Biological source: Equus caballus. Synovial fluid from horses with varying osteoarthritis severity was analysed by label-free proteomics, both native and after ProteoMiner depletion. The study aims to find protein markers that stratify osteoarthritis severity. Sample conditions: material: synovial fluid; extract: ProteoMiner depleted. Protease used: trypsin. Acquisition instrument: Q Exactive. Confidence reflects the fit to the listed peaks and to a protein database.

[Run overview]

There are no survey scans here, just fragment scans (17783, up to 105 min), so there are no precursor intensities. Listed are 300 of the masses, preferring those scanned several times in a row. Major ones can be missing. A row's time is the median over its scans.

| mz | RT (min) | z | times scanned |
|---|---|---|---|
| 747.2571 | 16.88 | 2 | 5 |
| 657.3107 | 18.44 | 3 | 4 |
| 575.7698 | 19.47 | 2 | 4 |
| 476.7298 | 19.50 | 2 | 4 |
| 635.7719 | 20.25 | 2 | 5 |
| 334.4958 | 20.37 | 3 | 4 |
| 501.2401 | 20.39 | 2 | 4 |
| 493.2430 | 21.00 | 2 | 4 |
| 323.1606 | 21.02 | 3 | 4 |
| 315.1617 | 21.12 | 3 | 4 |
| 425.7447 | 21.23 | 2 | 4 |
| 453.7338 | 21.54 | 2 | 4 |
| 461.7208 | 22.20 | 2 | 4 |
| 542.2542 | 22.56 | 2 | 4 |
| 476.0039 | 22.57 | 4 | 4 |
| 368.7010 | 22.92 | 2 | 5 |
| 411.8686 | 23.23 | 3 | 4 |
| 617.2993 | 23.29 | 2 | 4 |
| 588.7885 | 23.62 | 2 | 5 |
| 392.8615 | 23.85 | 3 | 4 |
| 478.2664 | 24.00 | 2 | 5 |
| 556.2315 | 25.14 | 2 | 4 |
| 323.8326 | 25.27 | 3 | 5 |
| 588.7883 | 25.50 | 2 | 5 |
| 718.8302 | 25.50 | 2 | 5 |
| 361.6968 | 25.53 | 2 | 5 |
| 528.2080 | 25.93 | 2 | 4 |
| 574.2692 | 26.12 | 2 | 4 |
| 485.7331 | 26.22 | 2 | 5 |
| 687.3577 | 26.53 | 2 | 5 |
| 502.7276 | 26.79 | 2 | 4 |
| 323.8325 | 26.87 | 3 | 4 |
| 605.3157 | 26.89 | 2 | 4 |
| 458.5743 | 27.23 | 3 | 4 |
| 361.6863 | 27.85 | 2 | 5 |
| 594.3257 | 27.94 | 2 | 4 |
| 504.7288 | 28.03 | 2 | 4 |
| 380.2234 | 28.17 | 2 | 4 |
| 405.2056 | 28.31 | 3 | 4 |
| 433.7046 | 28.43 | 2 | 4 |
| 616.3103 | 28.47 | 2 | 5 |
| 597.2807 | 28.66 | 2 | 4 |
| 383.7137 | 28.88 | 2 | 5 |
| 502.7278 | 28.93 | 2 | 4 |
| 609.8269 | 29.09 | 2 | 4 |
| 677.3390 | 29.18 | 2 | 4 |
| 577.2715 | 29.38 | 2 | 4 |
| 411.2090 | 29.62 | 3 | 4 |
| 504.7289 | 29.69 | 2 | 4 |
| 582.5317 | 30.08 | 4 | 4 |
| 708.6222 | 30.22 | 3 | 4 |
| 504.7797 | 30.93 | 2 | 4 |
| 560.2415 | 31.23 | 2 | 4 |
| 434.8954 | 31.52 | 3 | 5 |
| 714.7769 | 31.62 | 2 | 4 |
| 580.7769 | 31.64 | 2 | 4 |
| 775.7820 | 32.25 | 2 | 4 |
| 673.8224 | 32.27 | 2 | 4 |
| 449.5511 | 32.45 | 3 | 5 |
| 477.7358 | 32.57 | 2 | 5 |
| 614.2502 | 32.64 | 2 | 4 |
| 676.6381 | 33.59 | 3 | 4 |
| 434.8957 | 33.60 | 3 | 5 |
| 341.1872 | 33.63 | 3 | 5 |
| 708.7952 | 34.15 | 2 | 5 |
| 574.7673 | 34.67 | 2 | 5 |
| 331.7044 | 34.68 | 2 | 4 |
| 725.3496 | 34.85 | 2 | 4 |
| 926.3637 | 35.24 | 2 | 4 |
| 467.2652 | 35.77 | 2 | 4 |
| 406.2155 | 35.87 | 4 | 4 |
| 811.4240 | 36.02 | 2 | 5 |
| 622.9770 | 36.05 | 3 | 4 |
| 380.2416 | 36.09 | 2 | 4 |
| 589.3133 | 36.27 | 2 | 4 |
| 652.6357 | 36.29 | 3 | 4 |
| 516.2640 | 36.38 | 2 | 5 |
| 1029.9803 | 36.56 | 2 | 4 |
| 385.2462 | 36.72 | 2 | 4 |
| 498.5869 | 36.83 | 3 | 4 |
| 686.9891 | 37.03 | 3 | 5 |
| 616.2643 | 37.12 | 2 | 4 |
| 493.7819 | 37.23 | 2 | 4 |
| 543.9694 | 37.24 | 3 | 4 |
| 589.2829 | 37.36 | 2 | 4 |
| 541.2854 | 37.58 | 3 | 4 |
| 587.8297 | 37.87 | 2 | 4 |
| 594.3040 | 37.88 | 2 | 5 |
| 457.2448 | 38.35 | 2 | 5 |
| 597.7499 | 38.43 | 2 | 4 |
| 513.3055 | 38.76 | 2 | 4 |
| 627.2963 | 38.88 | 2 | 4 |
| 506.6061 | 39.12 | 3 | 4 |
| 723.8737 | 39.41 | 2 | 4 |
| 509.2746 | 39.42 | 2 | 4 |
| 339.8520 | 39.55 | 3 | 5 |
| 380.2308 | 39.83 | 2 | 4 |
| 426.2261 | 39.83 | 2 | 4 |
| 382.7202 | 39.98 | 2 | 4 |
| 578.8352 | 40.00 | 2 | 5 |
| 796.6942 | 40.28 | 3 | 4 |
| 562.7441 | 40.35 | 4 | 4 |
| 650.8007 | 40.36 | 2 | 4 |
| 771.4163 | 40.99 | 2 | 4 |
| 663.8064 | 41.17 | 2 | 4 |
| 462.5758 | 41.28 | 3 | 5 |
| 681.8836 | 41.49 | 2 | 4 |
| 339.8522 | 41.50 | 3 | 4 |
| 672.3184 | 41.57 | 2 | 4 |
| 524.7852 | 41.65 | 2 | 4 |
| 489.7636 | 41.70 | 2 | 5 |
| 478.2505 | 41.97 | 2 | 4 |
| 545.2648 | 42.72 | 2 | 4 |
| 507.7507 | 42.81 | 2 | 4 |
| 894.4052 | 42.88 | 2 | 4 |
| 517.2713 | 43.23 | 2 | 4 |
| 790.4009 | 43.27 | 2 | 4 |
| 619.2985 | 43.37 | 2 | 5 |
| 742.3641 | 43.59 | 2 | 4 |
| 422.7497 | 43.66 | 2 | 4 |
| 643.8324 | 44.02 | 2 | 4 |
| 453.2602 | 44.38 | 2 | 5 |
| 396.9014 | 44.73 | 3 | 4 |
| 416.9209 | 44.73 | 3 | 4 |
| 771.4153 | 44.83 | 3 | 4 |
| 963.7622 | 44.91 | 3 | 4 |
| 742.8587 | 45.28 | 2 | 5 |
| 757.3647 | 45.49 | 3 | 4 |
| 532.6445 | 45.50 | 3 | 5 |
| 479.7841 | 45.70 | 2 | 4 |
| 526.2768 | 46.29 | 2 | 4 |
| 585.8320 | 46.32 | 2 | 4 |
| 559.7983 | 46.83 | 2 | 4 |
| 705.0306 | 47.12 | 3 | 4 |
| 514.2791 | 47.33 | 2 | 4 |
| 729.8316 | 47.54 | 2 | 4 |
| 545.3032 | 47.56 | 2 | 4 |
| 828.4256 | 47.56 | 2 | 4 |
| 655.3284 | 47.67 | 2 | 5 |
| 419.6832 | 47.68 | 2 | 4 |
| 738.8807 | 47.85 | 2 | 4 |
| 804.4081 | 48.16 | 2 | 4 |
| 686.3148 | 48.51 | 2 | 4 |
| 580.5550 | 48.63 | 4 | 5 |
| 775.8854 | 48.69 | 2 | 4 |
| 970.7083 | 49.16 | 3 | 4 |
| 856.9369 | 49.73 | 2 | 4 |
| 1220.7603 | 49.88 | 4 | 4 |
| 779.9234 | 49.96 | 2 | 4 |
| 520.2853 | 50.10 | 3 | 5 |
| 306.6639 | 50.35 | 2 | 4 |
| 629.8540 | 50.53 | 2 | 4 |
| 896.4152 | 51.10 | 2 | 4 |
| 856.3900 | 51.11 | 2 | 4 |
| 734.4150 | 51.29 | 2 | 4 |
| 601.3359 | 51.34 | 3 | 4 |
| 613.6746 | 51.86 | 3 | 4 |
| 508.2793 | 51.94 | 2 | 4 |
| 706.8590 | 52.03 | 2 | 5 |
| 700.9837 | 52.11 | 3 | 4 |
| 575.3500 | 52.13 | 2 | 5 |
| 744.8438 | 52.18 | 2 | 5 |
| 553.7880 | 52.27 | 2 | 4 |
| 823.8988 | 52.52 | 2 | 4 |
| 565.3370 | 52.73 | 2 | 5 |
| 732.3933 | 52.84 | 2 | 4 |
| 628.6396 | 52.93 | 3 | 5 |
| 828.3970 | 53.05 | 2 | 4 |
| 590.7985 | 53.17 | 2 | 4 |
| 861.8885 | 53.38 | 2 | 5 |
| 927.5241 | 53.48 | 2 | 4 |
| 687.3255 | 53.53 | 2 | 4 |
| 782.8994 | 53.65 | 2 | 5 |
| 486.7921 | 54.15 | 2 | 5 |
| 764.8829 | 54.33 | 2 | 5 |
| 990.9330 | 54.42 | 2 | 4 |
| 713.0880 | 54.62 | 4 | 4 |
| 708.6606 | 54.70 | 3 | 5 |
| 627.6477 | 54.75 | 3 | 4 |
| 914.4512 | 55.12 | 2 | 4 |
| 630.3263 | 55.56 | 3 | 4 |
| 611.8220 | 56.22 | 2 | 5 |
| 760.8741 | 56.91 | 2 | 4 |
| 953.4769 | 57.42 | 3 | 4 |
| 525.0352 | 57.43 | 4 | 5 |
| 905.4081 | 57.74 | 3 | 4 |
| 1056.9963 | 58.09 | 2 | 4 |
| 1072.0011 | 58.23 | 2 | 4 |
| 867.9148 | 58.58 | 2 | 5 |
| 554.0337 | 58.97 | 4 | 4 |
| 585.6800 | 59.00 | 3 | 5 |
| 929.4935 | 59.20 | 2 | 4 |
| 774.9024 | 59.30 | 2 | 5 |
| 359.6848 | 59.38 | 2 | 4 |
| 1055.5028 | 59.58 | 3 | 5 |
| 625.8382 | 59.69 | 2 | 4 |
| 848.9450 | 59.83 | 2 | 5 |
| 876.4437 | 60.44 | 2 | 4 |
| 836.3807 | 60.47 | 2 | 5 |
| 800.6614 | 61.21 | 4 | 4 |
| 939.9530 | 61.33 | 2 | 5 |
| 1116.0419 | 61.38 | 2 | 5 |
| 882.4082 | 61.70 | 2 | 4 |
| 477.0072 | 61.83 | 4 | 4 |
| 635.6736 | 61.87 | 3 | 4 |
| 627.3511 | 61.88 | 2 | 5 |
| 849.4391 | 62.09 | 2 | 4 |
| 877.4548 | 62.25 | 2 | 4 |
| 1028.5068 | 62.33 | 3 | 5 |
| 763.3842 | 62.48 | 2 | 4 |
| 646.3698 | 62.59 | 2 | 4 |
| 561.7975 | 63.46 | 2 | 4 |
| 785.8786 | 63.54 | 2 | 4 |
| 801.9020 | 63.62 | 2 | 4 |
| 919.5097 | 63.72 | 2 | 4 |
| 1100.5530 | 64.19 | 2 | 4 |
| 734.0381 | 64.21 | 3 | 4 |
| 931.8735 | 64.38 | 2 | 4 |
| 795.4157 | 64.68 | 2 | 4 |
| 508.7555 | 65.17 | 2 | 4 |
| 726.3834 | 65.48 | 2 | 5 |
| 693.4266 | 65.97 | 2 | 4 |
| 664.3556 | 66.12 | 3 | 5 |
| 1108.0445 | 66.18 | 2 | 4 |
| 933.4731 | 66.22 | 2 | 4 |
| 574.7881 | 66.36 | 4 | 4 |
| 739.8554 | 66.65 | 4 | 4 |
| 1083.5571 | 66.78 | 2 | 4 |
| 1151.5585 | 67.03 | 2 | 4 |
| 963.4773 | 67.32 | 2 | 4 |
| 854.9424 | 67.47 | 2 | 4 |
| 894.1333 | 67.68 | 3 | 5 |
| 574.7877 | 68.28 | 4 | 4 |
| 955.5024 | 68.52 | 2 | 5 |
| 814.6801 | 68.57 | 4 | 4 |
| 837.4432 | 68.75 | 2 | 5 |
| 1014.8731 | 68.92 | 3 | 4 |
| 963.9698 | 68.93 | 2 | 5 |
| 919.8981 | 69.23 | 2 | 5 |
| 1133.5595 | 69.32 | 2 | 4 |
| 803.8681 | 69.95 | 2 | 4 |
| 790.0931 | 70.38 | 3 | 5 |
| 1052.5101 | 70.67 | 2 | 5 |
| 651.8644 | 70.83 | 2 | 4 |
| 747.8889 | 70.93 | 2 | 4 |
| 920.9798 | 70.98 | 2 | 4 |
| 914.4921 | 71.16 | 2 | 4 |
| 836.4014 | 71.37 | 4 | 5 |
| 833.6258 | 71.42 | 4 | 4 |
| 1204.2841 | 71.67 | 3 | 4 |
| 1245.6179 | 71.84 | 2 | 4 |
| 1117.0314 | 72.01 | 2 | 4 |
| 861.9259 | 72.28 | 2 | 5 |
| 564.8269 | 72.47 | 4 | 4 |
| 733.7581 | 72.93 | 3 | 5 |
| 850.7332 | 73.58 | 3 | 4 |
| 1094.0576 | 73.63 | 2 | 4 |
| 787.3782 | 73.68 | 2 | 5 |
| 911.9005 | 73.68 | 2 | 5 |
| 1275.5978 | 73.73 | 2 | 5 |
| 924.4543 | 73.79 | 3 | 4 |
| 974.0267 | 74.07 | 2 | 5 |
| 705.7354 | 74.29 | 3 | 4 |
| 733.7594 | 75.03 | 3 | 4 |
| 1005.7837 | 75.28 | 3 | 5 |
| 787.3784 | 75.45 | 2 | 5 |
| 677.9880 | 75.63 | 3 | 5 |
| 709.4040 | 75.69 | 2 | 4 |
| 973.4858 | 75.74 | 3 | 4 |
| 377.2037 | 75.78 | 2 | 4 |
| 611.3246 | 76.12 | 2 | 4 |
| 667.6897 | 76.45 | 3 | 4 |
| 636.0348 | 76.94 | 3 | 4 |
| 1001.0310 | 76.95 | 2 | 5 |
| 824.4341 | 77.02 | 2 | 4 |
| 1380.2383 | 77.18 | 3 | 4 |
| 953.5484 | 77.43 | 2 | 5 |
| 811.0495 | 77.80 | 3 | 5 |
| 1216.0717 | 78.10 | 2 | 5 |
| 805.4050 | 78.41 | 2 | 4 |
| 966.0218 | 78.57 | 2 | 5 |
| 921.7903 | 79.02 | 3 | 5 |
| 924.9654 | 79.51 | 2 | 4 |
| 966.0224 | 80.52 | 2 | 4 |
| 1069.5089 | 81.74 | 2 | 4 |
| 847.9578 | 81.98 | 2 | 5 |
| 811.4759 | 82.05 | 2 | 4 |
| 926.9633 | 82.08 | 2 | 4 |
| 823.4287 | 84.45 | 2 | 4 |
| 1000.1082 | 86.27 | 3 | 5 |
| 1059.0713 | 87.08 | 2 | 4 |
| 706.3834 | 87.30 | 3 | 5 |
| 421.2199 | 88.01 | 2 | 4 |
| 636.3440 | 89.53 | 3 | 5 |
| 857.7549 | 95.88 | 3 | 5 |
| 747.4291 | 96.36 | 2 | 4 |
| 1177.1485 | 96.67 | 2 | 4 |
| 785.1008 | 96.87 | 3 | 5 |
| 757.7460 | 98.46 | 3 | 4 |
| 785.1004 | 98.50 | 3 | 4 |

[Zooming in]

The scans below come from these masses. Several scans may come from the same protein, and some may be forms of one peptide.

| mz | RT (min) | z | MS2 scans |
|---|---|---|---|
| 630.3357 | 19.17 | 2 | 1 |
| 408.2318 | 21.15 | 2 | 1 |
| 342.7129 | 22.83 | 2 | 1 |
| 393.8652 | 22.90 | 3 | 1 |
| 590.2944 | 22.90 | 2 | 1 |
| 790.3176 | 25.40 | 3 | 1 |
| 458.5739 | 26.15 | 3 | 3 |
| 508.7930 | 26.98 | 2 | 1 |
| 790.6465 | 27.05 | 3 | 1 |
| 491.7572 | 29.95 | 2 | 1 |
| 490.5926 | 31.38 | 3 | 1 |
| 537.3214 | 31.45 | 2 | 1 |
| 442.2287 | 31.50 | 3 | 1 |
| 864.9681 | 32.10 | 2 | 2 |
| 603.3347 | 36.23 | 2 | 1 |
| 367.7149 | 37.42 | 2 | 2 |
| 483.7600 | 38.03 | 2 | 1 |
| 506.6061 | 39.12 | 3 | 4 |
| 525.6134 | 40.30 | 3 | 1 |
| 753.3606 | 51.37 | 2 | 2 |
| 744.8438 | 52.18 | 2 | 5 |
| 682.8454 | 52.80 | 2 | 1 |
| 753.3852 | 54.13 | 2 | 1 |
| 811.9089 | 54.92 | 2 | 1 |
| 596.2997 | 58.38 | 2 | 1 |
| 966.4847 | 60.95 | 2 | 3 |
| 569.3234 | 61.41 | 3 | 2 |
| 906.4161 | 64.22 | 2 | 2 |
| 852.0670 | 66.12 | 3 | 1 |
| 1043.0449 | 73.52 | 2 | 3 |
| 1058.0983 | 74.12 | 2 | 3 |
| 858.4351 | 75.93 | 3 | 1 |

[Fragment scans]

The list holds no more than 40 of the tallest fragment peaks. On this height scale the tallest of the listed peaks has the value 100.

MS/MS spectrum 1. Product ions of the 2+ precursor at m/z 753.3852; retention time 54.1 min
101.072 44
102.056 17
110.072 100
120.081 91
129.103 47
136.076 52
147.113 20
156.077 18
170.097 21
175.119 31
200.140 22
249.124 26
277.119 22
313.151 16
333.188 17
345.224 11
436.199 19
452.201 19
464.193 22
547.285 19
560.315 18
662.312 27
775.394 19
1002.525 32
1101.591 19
Labelled peaks: y1 at 175.119, y3 at 345.224, y5 at 547.285, y6 at 662.312, y7 at 775.394, y9 at 1002.525, y10 at 1101.591, b2 at 277.119, a2 at 249.124, imm(Q) at 101.072, imm(E) at 102.056, imm(F) at 120.081
Assignment: FEQVNLLDSDAVR
Probability: 99%
Competing matches: none

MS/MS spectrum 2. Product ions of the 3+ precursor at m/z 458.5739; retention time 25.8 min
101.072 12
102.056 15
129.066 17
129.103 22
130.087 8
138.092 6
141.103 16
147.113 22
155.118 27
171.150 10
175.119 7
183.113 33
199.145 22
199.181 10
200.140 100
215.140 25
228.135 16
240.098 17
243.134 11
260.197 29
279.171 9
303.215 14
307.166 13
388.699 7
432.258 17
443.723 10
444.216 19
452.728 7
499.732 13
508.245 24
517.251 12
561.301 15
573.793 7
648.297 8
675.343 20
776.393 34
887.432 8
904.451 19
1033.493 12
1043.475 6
Labelled peaks: y1 at 147.113, y2 at 303.215, y3 at 432.258, y4 at 561.301, y5 at 675.343, y6 at 776.393, y6^2 at 388.699, y7 at 904.451, y7^2 at 452.728, y8 at 1033.493, y8^2 at 517.251, y9^2 at 573.793, b2 at 228.135, y1-18 at 129.103, y1-17 at 130.087, y7-17 at 887.432, y7-18^2 at 443.723, y7-17^2 at 444.216, y8-18^2 at 508.245, a2 at 200.140, internal IE-28 at 215.140, internal IE at 243.134, imm(Q) at 101.072, imm(E) at 102.056
Assignment: NLIEQTNEERK
Probability: 99%
Competing matches: none

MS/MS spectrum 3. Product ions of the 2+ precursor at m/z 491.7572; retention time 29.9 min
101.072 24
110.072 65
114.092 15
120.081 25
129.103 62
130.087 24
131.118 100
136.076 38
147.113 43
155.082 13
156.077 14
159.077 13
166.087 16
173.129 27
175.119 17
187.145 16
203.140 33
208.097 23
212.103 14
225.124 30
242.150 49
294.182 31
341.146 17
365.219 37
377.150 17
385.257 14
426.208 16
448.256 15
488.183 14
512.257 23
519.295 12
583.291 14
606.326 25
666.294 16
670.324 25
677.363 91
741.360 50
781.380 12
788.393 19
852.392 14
Labelled peaks: y1 at 147.113, y2 at 294.182, y3 at 365.219, y4 at 512.257, y5 at 583.291, y6 at 670.324, y7 at 741.360, b2 at 242.150, y1-18 at 129.103, y1-17 at 130.087, y4-64 at 448.256, y5-64 at 519.295, y6-64 at 606.326, y7-64 at 677.363, y8-17 at 852.392, y8-18^2 at 426.208, b2-17 at 225.124, internal ASAM[+15.9949] at 377.150, imm(Q) at 101.072, imm(F) at 120.081
Assignment: IQASAM[+15.9949]AFK
Probability: 99%
Competing matches: none

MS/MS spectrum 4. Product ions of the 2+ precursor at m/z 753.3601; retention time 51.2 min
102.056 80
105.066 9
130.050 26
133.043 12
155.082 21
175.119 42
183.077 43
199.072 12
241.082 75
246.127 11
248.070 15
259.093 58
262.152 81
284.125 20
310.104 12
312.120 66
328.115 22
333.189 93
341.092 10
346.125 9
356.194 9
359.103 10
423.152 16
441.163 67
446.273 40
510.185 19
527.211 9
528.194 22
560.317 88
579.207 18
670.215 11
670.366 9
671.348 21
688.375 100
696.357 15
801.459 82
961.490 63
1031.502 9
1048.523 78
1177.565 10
Labelled peaks: y1 at 175.119, y2 at 262.152, y3 at 333.189, y4 at 446.273, y5 at 560.317, y6 at 688.375, y7 at 801.459, y8 at 961.490, y9 at 1048.523, y10 at 1177.565, y6-18 at 670.366, y6-17 at 671.348, y9-17 at 1031.502, b2-17 at 183.077, b3-17 at 312.120, b4-17 at 441.163, b5-18 at 527.211, b5-17 at 528.194, internal EE-18 at 241.082, internal SC[+57.0215] at 248.070, internal EE at 259.093, internal EES-18 at 328.115, internal EES at 346.125, internal LQN at 356.194, imm(E) at 102.056, imm(C(cam)) at 133.043
Assignment: QAEESC[+57.0215]LQNLASR
Probability: 99%
Competing matches: none

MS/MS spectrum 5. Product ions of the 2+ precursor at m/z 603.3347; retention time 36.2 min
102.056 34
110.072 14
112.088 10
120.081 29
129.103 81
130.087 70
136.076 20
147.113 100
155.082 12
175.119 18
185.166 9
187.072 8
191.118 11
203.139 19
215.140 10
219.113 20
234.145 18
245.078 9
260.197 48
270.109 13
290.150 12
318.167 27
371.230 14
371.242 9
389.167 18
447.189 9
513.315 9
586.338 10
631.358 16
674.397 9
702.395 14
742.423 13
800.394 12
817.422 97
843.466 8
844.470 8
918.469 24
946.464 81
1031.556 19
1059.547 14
Labelled peaks: y1 at 147.113, y2 at 260.197, b3 at 371.242, b5 at 631.358, b6 at 702.395, b7 at 817.422, b8 at 946.464, b9 at 1059.547, y1-18 at 129.103, y1-17 at 130.087, y3-18 at 371.230, b7-17 at 800.394, a6 at 674.397, a8 at 918.469, a9 at 1031.556, internal AD at 187.072, internal LT at 215.140, internal DE at 245.078, internal PYAD at 447.189, imm(E) at 102.056, imm(R-17) at 112.088, imm(Y) at 136.076
Assignment: RLTPYADELK
Probability: 99%
Competing matches: none

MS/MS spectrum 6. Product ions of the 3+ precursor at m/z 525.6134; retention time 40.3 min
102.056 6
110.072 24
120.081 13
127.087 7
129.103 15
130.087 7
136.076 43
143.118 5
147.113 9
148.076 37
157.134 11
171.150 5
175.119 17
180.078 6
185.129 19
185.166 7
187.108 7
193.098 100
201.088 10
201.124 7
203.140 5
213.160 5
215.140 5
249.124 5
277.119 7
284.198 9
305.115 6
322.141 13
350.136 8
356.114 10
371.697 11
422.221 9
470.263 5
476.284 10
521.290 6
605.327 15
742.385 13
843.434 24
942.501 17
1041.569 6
Labelled peaks: y1 at 175.119, y4 at 476.284, y5 at 605.327, y6 at 742.385, y6^2 at 371.697, y7 at 843.434, y7^2 at 422.221, y8 at 942.501, y9 at 1041.569, y9^2 at 521.290, b2 at 350.136, a1 at 193.098, a2 at 322.141, internal AL-28 at 157.134, internal AL at 185.129, internal LV-28 at 185.166, internal EA at 201.088, internal VT at 201.124, internal LV at 213.160, internal TI at 215.140, internal ALV at 284.198, imm(E) at 102.056, imm(H) at 110.072, imm(Y) at 136.076
Assignment: [+57.0215]-YEALVVTHESTIR
Probability: 60%
Competing matches: YE[+57.0215]ALVVTHESTIR (15%)

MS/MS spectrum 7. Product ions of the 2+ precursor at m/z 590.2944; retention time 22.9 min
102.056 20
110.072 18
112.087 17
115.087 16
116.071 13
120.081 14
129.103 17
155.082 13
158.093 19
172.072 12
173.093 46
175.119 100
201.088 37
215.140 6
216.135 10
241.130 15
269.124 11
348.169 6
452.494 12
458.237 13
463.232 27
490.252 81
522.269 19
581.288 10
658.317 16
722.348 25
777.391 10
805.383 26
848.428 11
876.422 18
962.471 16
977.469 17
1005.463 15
Labelled peaks: y1 at 175.119, y4 at 522.269, y6 at 722.348, y8^2 at 490.252, b2 at 201.088, b4 at 458.237, b6 at 658.317, b7 at 805.383, b8 at 876.422, b9 at 1005.463, y1-17 at 158.093, y8-17 at 962.471, a2 at 173.093, a7 at 777.391, a8 at 848.428, a9 at 977.469, precursor-18^2 at 581.288, imm(E) at 102.056, imm(R-17) at 112.087, imm(F) at 120.081
Assignment: AETRAEFAER
Probability: 99%
Competing matches: none

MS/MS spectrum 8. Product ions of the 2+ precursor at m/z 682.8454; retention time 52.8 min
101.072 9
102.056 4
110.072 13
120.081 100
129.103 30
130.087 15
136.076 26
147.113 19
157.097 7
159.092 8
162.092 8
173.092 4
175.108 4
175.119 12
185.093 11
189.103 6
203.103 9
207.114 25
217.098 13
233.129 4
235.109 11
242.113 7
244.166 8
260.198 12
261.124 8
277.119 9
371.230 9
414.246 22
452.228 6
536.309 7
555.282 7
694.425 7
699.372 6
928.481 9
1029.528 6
Labelled peaks: y1 at 147.113, y2 at 260.198, y4 at 536.309, y5 at 699.372, y8 at 928.481, y9 at 1029.528, b2 at 235.109, y1-18 at 129.103, y1-17 at 130.087, y3-18 at 371.230, b2-18 at 217.098, a2 at 207.114, internal TA at 173.092, internal TT-28 at 175.108, internal TT-18 at 185.093, internal TT at 203.103, internal FE at 277.119, imm(E) at 102.056, imm(F) at 120.081, imm(Y) at 136.076
Assignment: FSTTGTAYFEIK
Probability: 99%
Competing matches: none

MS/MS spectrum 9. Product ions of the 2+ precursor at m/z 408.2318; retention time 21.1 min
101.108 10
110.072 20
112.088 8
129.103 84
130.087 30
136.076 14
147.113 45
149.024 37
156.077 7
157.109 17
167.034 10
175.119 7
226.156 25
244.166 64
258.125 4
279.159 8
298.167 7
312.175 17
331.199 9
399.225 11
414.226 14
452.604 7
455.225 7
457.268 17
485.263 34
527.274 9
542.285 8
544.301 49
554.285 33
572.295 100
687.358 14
Labelled peaks: y1 at 147.113, y2 at 244.166, y3 at 331.199, b3 at 414.226, b4 at 485.263, b5 at 572.295, y1-18 at 129.103, y1-17 at 130.087, y2-18 at 226.156, b5-18 at 554.285, a4 at 457.268, a5 at 544.301, precursor-18^2 at 399.225, internal WA at 258.125, imm(K) at 101.108, imm(R-17) at 112.088
Assignment: RWAASPK
Probability: 99%
Competing matches: none

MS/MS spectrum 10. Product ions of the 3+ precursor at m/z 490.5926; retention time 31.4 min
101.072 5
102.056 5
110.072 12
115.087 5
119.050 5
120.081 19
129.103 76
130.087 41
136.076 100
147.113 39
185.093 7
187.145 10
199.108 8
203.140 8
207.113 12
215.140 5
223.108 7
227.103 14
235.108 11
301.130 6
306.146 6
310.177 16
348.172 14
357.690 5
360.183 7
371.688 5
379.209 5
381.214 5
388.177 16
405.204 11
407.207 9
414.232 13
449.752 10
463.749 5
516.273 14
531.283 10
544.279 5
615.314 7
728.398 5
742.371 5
Labelled peaks: y1 at 147.113, y2 at 310.177, y3 at 381.214, y4 at 544.279, y5 at 615.314, y6 at 728.398, b3 at 388.177, b4 at 516.273, b6 at 742.371, b6^2 at 371.688, b8^2 at 463.749, y1-18 at 129.103, y1-17 at 130.087, a3 at 360.183, internal PE-28 at 199.108, internal AY-28 at 207.113, internal PE at 227.103, internal AY at 235.108, internal AYA at 306.146, imm(E) at 102.056, imm(Y) at 136.076
Assignment: RAC[+57.0215]KPEIAYAYK
Probability: 99%
Competing matches: none

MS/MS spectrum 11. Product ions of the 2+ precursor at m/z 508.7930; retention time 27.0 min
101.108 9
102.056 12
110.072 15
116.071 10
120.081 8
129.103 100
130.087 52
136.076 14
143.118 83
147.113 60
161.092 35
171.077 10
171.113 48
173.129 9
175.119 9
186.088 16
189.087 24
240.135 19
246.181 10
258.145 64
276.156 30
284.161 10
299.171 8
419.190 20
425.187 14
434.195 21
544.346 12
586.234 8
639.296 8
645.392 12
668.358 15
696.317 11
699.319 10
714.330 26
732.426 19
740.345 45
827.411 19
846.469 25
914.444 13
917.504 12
Labelled peaks: y1 at 147.113, y2 at 246.181, y5 at 544.346, y6 at 645.392, y7 at 732.426, y8 at 846.469, y9 at 917.504, b2 at 171.113, y1-18 at 129.103, y1-17 at 130.087, a2 at 143.118, internal ANL at 299.171, imm(K) at 101.108
Assignment: VANSTANLVK
Probability: 99%
Competing matches: none

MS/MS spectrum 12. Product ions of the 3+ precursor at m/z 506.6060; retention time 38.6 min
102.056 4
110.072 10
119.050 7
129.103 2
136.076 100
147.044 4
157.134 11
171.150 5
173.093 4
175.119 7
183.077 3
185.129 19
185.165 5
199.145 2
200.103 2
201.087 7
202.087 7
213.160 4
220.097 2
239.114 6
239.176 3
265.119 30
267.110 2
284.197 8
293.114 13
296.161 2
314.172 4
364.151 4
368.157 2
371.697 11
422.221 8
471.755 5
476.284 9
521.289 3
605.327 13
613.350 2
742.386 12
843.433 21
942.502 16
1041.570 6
Labelled peaks: y1 at 175.119, y4 at 476.284, y5 at 605.327, y6 at 742.386, y6^2 at 371.697, y7 at 843.433, y7^2 at 422.221, y8 at 942.502, y8^2 at 471.755, y9 at 1041.570, y9^2 at 521.289, y11^2 at 613.350, b2 at 293.114, b3 at 364.151, a2 at 265.119, internal AL-28 at 157.134, internal VV-28 at 171.150, internal EA-28 at 173.093, internal EA-18 at 183.077, internal AL at 185.129, internal LV-28 at 185.165, internal VV at 199.145, internal EA at 201.087, internal LV at 213.160, internal TH at 239.114, internal HE at 267.110, internal ALV at 284.197, internal EAL-18 at 296.161, internal EAL at 314.172, internal THE at 368.157, imm(E) at 102.056, imm(H) at 110.072, imm(Y) at 136.076
Assignment: YEALVVTHESTIR
Probability: 99%
Competing matches: none

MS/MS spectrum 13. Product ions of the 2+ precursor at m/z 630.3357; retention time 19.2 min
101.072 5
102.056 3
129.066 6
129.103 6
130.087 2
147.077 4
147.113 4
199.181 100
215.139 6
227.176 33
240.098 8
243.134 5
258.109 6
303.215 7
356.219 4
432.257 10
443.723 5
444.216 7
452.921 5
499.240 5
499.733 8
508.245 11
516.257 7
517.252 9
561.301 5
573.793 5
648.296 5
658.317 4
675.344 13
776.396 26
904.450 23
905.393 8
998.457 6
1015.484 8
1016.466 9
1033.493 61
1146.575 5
Relative to scan 2, the neutral mass is about 114.04 Da lighter. Shared peaks include scan 2's y3, y4, y5, y6, y7, y8, y8^2 and y9^2.
Labelled peaks: y1 at 147.113, y2 at 303.215, y3 at 432.257, y4 at 561.301, y5 at 675.344, y6 at 776.396, y7 at 904.450, y8 at 1033.493, y8^2 at 517.252, y9 at 1146.575, y9^2 at 573.793, b2 at 227.176, b3 at 356.219, y1-18 at 129.103, y1-17 at 130.087, y5-17 at 658.317, y7-18^2 at 443.723, y7-17^2 at 444.216, y8-18 at 1015.484, y8-17 at 1016.466, y8-18^2 at 508.245, a2 at 199.181, internal IE-28 at 215.139, internal EQ-18 at 240.098, internal IE at 243.134, internal EQ at 258.109, imm(Q) at 101.072, imm(E) at 102.056
Assignment: LIEQTNEERK
Probability: 99%
Competing matches: none

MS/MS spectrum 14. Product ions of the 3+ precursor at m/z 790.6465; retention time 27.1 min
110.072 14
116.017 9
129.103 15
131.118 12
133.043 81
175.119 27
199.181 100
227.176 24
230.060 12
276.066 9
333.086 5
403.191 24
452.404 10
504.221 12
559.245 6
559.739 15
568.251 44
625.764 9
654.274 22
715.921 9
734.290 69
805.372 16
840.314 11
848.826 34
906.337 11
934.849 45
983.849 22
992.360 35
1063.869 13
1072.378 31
Labelled peaks: y1 at 175.119, y6 at 805.372, y6^2 at 403.191, y8^2 at 504.221, y9^2 at 568.251, y10^2 at 625.764, y11^2 at 654.274, y12^2 at 734.290, y14^2 at 848.826, y15^2 at 906.337, y16^2 at 934.849, y17^2 at 992.360, y18^2 at 1072.378, b2 at 227.176, y9-17^2 at 559.739, y14-17^2 at 840.314, y17-17^2 at 983.849, y18-17^2 at 1063.869, a2 at 199.181, internal C[+57.0215]N[+0.9840] at 276.066, internal C[+57.0215]N[+0.9840]G at 333.086, imm(C(cam)) at 133.043
Assignment: LLC[+57.0215]N[+0.9840]GDNDC[+57.0215]GDQSDEANC[+57.0215]RR
Probability: 99%
Competing matches: none

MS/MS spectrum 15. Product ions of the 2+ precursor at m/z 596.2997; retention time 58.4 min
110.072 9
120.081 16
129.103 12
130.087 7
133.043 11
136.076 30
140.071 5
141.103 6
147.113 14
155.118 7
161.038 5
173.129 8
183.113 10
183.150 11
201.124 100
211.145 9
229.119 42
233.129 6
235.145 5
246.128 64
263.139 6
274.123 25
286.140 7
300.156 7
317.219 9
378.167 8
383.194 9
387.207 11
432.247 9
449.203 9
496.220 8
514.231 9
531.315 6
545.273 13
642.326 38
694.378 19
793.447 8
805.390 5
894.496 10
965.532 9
Labelled peaks: y1 at 147.113, y4 at 545.273, y5 at 642.326, y6 at 805.390, b2 at 274.123, b3 at 387.207, y1-18 at 129.103, y1-17 at 130.087, a1 at 133.043, a2 at 246.128, internal PPWD at 496.220, imm(Y) at 136.076
Assignment: C[+57.0215]LLYPPWDK
Probability: 99%
Competing matches: none

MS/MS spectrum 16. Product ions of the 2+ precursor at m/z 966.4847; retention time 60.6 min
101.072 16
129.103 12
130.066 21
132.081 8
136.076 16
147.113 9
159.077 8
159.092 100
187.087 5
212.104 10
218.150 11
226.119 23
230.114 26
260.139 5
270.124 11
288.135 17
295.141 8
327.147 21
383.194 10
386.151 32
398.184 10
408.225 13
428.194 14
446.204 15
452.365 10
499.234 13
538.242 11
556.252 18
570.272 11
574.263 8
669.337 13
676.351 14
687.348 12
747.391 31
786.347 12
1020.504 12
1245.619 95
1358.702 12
Labelled peaks: y11 at 1245.619, y12 at 1358.702, b2 at 159.077, b3 at 230.114, b6 at 574.263, b7 at 687.348, b3-18 at 212.104, b6-18 at 556.252, b7-18 at 669.337, imm(W) at 159.092
Assignment: ASALAC[+57.0215]LKVPEANSSWLD
Probability: 60%
Competing matches: none

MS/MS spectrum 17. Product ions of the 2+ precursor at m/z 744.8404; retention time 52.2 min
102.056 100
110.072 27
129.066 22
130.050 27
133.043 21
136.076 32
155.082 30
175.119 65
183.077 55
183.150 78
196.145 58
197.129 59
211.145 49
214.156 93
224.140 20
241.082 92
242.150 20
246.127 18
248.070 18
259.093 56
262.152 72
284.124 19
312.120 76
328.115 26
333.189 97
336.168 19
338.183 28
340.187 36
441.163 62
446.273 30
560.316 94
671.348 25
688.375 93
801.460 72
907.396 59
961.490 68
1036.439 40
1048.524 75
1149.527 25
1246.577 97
Compared with scan 4, the neutral mass is about 17.04 Da lighter. Recurring here: that scan's y2, y3, y4, y5, y6, y7, y8 and y9.
Labelled peaks: y1 at 175.119, y2 at 262.152, y3 at 333.189, y4 at 446.273, y5 at 560.316, y6 at 688.375, y7 at 801.460, y8 at 961.490, y9 at 1048.524, b2 at 183.077, b3 at 312.120, b4 at 441.163, y6-17 at 671.348, a2 at 155.082, a3 at 284.124, internal LQ-28 at 214.156, internal EE-18 at 241.082, internal LQ at 242.150, internal SC[+57.0215] at 248.070, internal EE at 259.093, imm(E) at 102.056, imm(C(cam)) at 133.043
Assignment: [-17.0265]-QAEESC[+57.0215]LQNLASR
Probability: 90%
Competing matches: none

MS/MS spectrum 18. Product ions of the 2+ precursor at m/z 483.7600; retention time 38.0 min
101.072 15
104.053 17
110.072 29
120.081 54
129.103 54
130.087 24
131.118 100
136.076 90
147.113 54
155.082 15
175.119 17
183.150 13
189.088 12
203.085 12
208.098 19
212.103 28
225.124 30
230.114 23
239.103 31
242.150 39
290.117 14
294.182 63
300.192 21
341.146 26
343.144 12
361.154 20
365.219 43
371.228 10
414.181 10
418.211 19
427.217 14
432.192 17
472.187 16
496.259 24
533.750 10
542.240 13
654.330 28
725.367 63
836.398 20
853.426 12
Against scan 3, this peptide measures about 15.99 Da lighter. Shared peaks include scan 3's b2, y1, y2 and y3. Shifted by that mass: that scan's y4 to 496.259, y6 to 654.330, y7 to 725.367.
Labelled peaks: y1 at 147.113, y2 at 294.182, y3 at 365.219, y4 at 496.259, y6 at 654.330, y7 at 725.367, y8 at 853.426, y8^2 at 427.217, b2 at 242.150, y1-18 at 129.103, y1-17 at 130.087, y8-17 at 836.398, y8-18^2 at 418.211, b2-17 at 225.124, internal AM at 203.085, internal ASA-18 at 212.103, internal ASA at 230.114, internal SAM at 290.117, internal ASAM at 361.154, imm(Q) at 101.072, imm(M) at 104.053, imm(F) at 120.081
Assignment: IQASAMAFK
Probability: 99%
Competing matches: none

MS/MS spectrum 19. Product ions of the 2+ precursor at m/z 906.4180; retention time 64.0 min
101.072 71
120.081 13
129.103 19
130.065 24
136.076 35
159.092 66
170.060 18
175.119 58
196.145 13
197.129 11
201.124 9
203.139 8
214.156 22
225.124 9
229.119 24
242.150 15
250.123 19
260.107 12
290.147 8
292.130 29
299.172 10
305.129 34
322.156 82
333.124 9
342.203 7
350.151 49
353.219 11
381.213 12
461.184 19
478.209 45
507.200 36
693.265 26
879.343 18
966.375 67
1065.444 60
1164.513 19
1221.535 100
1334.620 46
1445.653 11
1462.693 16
Labelled peaks: y1 at 175.119, y2 at 290.147, y4 at 507.200, y6 at 693.265, y7 at 879.343, y8 at 966.375, y9 at 1065.444, y10 at 1164.513, y11 at 1221.535, y12 at 1334.620, b2 at 350.151, b3 at 478.209, y13-17 at 1445.653, b3-17 at 461.184, a2 at 322.156, internal QI-28 at 214.156, internal QI at 242.150, internal YQ at 292.130, internal QIG at 299.172, imm(Q) at 101.072, imm(Y) at 136.076, imm(W) at 159.092
Assignment: WYQIGVVSWGEGC[+57.0215]DR
Probability: 99%
Competing matches: none

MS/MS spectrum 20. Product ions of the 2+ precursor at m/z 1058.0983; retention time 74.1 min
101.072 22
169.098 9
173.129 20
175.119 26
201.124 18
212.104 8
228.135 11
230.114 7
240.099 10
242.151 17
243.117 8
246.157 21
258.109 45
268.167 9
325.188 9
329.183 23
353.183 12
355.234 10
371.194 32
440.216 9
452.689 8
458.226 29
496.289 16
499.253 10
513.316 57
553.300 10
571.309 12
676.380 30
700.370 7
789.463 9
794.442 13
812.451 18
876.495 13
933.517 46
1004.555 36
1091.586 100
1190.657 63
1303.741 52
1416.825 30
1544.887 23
Labelled peaks: y1 at 175.119, y2 at 246.157, y5 at 513.316, y6 at 676.380, y7 at 789.463, y8 at 876.495, y9 at 933.517, y10 at 1004.555, y11 at 1091.586, y12 at 1190.657, y13 at 1303.741, y14 at 1416.825, y15 at 1544.887, b2 at 201.124, b3 at 329.183, b4 at 458.226, b5 at 571.309, b7 at 812.451, y5-17 at 496.289, b4-18 at 440.216, b5-18 at 553.300, b7-18 at 794.442, a2 at 173.129, internal PA at 169.098, internal VQ at 228.135, internal QE-28 at 230.114, internal QE-18 at 240.099, internal LQ at 242.151, internal QE at 258.109, internal PAV at 268.167, internal QEL-18 at 353.183, internal LQL at 355.234, internal QEL at 371.194, internal QELQ at 499.253, imm(Q) at 101.072
Assignment: TVQELQLLVSAGSLYPAVAR
Probability: 75%
Competing matches: none

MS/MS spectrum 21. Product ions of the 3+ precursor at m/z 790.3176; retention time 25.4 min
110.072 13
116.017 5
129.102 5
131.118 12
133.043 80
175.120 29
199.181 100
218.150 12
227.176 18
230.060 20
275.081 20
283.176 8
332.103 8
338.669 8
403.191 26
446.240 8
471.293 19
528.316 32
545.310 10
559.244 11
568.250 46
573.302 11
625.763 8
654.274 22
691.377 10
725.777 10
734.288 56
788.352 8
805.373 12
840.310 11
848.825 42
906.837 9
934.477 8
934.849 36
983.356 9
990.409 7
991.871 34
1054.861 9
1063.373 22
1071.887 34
Against scan 14, the neutral mass is about 0.99 Da lighter. Shared peaks include that scan's y6, y6^2, y9^2, y10^2, y11^2, y12^2, y14^2 and y16^2. Moved by the same mass, divided by the ion's charge: that scan's y17^2 to 991.871, y18^2 to 1071.887.
Labelled peaks: y1 at 175.120, y5^2 at 338.669, y6 at 805.373, y6^2 at 403.191, y9^2 at 568.250, y10^2 at 625.763, y11^2 at 654.274, y12^2 at 734.288, y14^2 at 848.825, y16^2 at 934.849, y17^2 at 991.871, y18^2 at 1071.887, b2 at 227.176, y6-17 at 788.352, y8-17 at 990.409, y9-18^2 at 559.244, y12-17^2 at 725.777, y14-17^2 at 840.310, y17-17^2 at 983.356, y18-17^2 at 1063.373, a2 at 199.181, internal C[+57.0215]N at 275.081, internal C[+57.0215]NG at 332.103, imm(C(cam)) at 133.043
Assignment: LLC[+57.0215]NGDNDC[+57.0215]GDQSDEANC[+57.0215]RR
Probability: 99%
Competing matches: none

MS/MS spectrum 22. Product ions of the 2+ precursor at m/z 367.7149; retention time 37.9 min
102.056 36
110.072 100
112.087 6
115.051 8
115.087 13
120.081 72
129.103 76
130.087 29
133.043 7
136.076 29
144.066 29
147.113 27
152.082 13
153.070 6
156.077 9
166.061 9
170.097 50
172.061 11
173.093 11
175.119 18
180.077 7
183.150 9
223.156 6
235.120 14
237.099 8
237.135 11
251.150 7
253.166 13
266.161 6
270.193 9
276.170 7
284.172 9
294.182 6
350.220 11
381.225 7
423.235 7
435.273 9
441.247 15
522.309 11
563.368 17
Labelled peaks: no ion series assigned
Assignment: unidentified

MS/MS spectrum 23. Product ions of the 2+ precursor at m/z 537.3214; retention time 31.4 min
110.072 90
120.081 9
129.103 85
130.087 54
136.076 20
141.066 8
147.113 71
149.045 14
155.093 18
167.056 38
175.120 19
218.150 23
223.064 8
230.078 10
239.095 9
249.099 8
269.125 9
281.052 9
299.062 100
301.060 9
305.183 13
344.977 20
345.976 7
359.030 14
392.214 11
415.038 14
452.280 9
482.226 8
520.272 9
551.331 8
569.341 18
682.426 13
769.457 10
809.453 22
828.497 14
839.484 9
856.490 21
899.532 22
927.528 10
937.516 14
Labelled peaks: no ion series assigned
Assignment: none found

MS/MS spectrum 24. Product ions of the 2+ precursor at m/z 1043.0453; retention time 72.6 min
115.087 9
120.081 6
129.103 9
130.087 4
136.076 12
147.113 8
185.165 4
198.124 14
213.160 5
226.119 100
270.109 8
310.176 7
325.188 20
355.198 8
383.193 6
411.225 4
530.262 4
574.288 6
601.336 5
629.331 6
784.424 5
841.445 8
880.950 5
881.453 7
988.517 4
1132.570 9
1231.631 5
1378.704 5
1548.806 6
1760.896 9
Labelled peaks: no ion series assigned
Assignment: no peptide assigned

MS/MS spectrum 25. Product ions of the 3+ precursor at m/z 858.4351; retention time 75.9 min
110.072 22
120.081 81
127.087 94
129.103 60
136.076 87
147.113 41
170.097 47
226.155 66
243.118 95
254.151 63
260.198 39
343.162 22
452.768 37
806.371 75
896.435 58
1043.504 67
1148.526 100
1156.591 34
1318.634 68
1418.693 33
Labelled peaks: y1 at 147.113, y2 at 260.198, y8 at 896.435, y9 at 1043.504, y10 at 1156.591, b6 at 806.371, b9 at 1148.526, b11 at 1318.634, y1-18 at 129.103, internal LND at 343.162, imm(F) at 120.081, imm(Y) at 136.076
Assignment: EREEYVLNDIGVIFYGDVSDIK
Probability: 90%
Competing matches: none

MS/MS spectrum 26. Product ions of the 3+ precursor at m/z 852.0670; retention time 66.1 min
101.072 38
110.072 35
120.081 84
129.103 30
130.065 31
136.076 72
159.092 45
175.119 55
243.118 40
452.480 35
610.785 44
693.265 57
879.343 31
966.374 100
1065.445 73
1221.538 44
Relative to scan 19, this peptide measures about 742.36 Da heavier. Recurring here: that scan's y1, y6, y7, y8, y9 and y11.
Labelled peaks: y1 at 175.119, y6 at 693.265, y7 at 879.343, y8 at 966.374, y9 at 1065.445, y11 at 1221.538, b9^2 at 610.785, imm(Q) at 101.072, imm(F) at 120.081, imm(Y) at 136.076, imm(W) at 159.092
Assignment: NPFNNRWYQIGVVSWGEGC[+57.0215]DR
Probability: 90%
Competing matches: none

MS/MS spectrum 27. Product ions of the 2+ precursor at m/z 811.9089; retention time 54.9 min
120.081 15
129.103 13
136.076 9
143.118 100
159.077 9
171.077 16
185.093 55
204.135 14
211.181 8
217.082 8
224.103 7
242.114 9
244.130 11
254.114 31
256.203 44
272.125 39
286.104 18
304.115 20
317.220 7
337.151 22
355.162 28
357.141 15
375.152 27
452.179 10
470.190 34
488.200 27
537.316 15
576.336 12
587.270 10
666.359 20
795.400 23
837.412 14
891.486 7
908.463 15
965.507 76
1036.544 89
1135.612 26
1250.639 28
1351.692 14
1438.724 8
Labelled peaks: y4 at 537.316, y5 at 666.359, y6 at 795.400, y8 at 965.507, y9 at 1036.544, y10 at 1135.612, y11 at 1250.639, y12 at 1351.692, y13 at 1438.724, b2 at 185.093, b3 at 272.125, b5 at 488.200, b6 at 587.270, y1-18 at 129.103, b3-18 at 254.114, b4-18 at 355.162, b5-18 at 470.190, a3 at 244.130, internal AS at 159.077, internal TD at 217.082, internal STD-18 at 286.104, internal STD at 304.115, internal ASTD at 375.152, imm(F) at 120.081
Assignment: [+42.0106]-AASTDVAGLEESFRK
Probability: 99%
Competing matches: none

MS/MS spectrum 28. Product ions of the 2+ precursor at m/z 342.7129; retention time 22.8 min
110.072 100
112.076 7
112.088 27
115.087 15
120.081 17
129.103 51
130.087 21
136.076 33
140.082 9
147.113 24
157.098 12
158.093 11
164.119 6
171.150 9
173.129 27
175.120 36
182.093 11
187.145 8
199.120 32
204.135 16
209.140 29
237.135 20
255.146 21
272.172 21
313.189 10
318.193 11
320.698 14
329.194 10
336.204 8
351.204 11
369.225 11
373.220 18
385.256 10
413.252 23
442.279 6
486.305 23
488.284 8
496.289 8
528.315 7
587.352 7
Labelled peaks: y1 at 175.120, y2 at 272.172, y3 at 329.194, y4 at 442.279, b5 at 413.252, y1-17 at 158.093, y2-17 at 255.146, a5 at 385.256, imm(R-17) at 112.088
Assignment: KGGLGPR
Probability: 95%
Competing matches: none

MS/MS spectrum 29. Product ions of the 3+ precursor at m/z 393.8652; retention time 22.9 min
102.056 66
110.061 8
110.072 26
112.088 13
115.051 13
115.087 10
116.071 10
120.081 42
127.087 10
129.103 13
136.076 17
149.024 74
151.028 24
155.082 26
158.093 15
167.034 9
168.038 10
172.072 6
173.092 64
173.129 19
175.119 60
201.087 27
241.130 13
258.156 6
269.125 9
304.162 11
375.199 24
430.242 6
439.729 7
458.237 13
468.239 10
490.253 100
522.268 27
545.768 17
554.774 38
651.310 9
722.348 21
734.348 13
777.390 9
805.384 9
Same neutral mass as scan 7, at another charge and at about the same time. The peaks in common include that scan's b2, b4, b7, y1, y4, y6 and y8^2.
Labelled peaks: y1 at 175.119, y2 at 304.162, y3 at 375.199, y4 at 522.268, y5 at 651.310, y6 at 722.348, y7^2 at 439.729, y8^2 at 490.253, y9^2 at 554.774, b2 at 201.087, b4 at 458.237, b7 at 805.384, y1-17 at 158.093, y9-18^2 at 545.768, a2 at 173.092, a4 at 430.242, a7 at 777.390, internal TR at 258.156, imm(E) at 102.056, imm(R-17) at 112.088, imm(F) at 120.081
Assignment: AETRAEFAER
Probability: 99%
Competing matches: none

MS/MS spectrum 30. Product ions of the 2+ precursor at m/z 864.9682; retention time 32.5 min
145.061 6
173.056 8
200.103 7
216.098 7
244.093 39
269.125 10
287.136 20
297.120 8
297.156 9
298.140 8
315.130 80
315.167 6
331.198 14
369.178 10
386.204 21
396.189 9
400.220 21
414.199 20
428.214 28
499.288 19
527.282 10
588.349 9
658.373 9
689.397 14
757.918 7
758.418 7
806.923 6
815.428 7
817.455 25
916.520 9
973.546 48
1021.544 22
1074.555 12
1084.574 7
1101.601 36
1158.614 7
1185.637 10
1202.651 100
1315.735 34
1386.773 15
Labelled peaks: no ion series assigned
Assignment: unknown

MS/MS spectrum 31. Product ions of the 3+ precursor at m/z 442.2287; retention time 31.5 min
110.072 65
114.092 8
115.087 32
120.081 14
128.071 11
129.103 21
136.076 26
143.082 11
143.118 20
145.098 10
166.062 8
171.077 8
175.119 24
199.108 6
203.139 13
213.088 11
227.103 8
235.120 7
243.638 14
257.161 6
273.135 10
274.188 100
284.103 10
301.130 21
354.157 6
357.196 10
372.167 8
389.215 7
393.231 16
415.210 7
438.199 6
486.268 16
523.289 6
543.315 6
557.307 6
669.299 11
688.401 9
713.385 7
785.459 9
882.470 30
Labelled peaks: y1 at 175.119, y2 at 274.188, y3 at 389.215, y4 at 486.268, y4^2 at 243.638, y5 at 557.307, y8 at 882.470, b2 at 143.082, b6 at 669.299, y2-17 at 257.161, a2 at 115.087, internal PE-28 at 199.108, internal PD at 213.088, internal PE at 227.103, internal HP at 235.120, internal YH-28 at 273.135, internal YH at 301.130, internal AYH at 372.167, imm(H) at 110.072, imm(Y) at 136.076
Assignment: AAYHPEVAPDVR
Probability: 99%
Competing matches: none

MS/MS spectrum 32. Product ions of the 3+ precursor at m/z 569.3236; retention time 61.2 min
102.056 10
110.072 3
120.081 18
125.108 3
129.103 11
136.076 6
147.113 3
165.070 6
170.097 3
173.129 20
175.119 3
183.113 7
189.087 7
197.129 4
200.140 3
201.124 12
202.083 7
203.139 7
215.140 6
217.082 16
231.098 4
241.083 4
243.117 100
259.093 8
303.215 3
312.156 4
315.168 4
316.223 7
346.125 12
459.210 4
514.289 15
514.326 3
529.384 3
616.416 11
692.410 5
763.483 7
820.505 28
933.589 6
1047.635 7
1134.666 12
Labelled peaks: y1 at 147.113, y2 at 303.215, y4 at 529.384, y5 at 616.416, y6 at 763.483, y7 at 820.505, y8 at 933.589, y9 at 1047.635, y10 at 1134.666, b2 at 201.124, b4 at 459.210, y1-18 at 129.103, y3-17^2 at 200.140, b2-18 at 183.113, b3-18 at 312.156, a2 at 173.129, internal ISN at 315.168, internal SEE at 346.125, imm(E) at 102.056, imm(F) at 120.081
Assignment: LSEEISNLGFSLLRK
Probability: 99%
Competing matches: none

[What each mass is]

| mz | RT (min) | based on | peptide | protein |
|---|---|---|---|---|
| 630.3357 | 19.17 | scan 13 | LIEQTNEERK | CLU |
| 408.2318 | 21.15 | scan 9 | RWAASPK | TLN1 |
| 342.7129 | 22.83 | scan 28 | KGGLGPR | COL6A3 |
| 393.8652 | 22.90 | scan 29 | AETRAEFAER | TPM4 |
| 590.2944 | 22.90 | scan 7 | AETRAEFAER | TPM4 |
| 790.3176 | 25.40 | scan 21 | LLC[+57.0215]NGDNDC[+57.0215]GDQSDEANC[+57.0215]RR | C8B |
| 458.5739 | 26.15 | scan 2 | NLIEQTNEERK | CLU |
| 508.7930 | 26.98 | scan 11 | VANSTANLVK | TLN1 |
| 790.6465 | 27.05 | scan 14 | LLC[+57.0215]N[+0.9840]GDNDC[+57.0215]GDQSDEANC[+57.0215]RR | C8B |
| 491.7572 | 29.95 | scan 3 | IQASAM[+15.9949]AFK | TAGLN2 |
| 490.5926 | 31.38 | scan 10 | RAC[+57.0215]KPEIAYAYK | Complement C5 (A0A9L0RMF3) |
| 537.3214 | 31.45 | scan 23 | no label | - |
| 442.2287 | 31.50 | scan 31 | AAYHPEVAPDVR | TLN1 |
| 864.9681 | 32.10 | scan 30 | no label | - |
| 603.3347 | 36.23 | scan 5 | RLTPYADELK | APOA4 |
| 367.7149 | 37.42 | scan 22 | no label | - |
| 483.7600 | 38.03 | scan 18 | IQASAMAFK | TAGLN2 |
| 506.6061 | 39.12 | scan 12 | YEALVVTHESTIR | FGG |
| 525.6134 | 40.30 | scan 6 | [+57.0215]-YEALVVTHESTIR (uncertain) | FGG, if the peptide is right |
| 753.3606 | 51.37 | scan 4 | QAEESC[+57.0215]LQNLASR | APOA2 |
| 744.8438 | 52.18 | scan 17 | [-17.0265]-QAEESC[+57.0215]LQNLASR | APOA2 |
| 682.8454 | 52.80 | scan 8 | FSTTGTAYFEIK | Complement C5 (A0A9L0RMF3) |
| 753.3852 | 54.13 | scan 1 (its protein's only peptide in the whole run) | FEQVNLLDSDAVR | MAT2B (rests on one peptide) |
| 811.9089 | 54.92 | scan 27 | [+42.0106]-AASTDVAGLEESFRK | TPPP3 |
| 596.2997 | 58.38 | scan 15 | C[+57.0215]LLYPPWDK | Prothrombin (F7BFJ1) |
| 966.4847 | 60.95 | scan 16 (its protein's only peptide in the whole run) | ASALAC[+57.0215]LKVPEANSSWLD (uncertain) | DLAT, if the peptide is right (rests on one peptide) |
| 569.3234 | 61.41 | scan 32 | LSEEISNLGFSLLRK | SERPINA10 |
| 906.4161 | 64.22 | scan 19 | WYQIGVVSWGEGC[+57.0215]DR | Prothrombin (F7BFJ1) |
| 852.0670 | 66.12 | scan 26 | NPFNNRWYQIGVVSWGEGC[+57.0215]DR | Prothrombin (F7BFJ1) |
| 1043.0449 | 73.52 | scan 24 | no label | - |
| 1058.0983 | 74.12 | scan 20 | TVQELQLLVSAGSLYPAVAR (uncertain) | - |
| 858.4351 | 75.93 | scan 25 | EREEYVLNDIGVIFYGDVSDIK | F13A1 |

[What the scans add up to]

- Scans 2 and 13: 2 peptides of Clusterin (CLU, Q29482). These scans cover residues 57-67 of its 449 residues.
- Scans 8 and 10: 2 peptides of Complement C5 (C5, A0A9L0RMF3). These scans cover residues 209-220 and 1551-1562 of its 1679 residues.
- Scans 9, 11 and 31: 3 peptides of Talin 1 (TLN1, A0A9L0T6A2). These scans cover residues 358-364, 1532-1541 and 2222-2233 of its 2644 residues.
- Scans 15, 19 and 26: 3 peptides of Prothrombin (F2, F7BFJ1). These scans cover residues 407-415 and 576-596 of its 622 residues.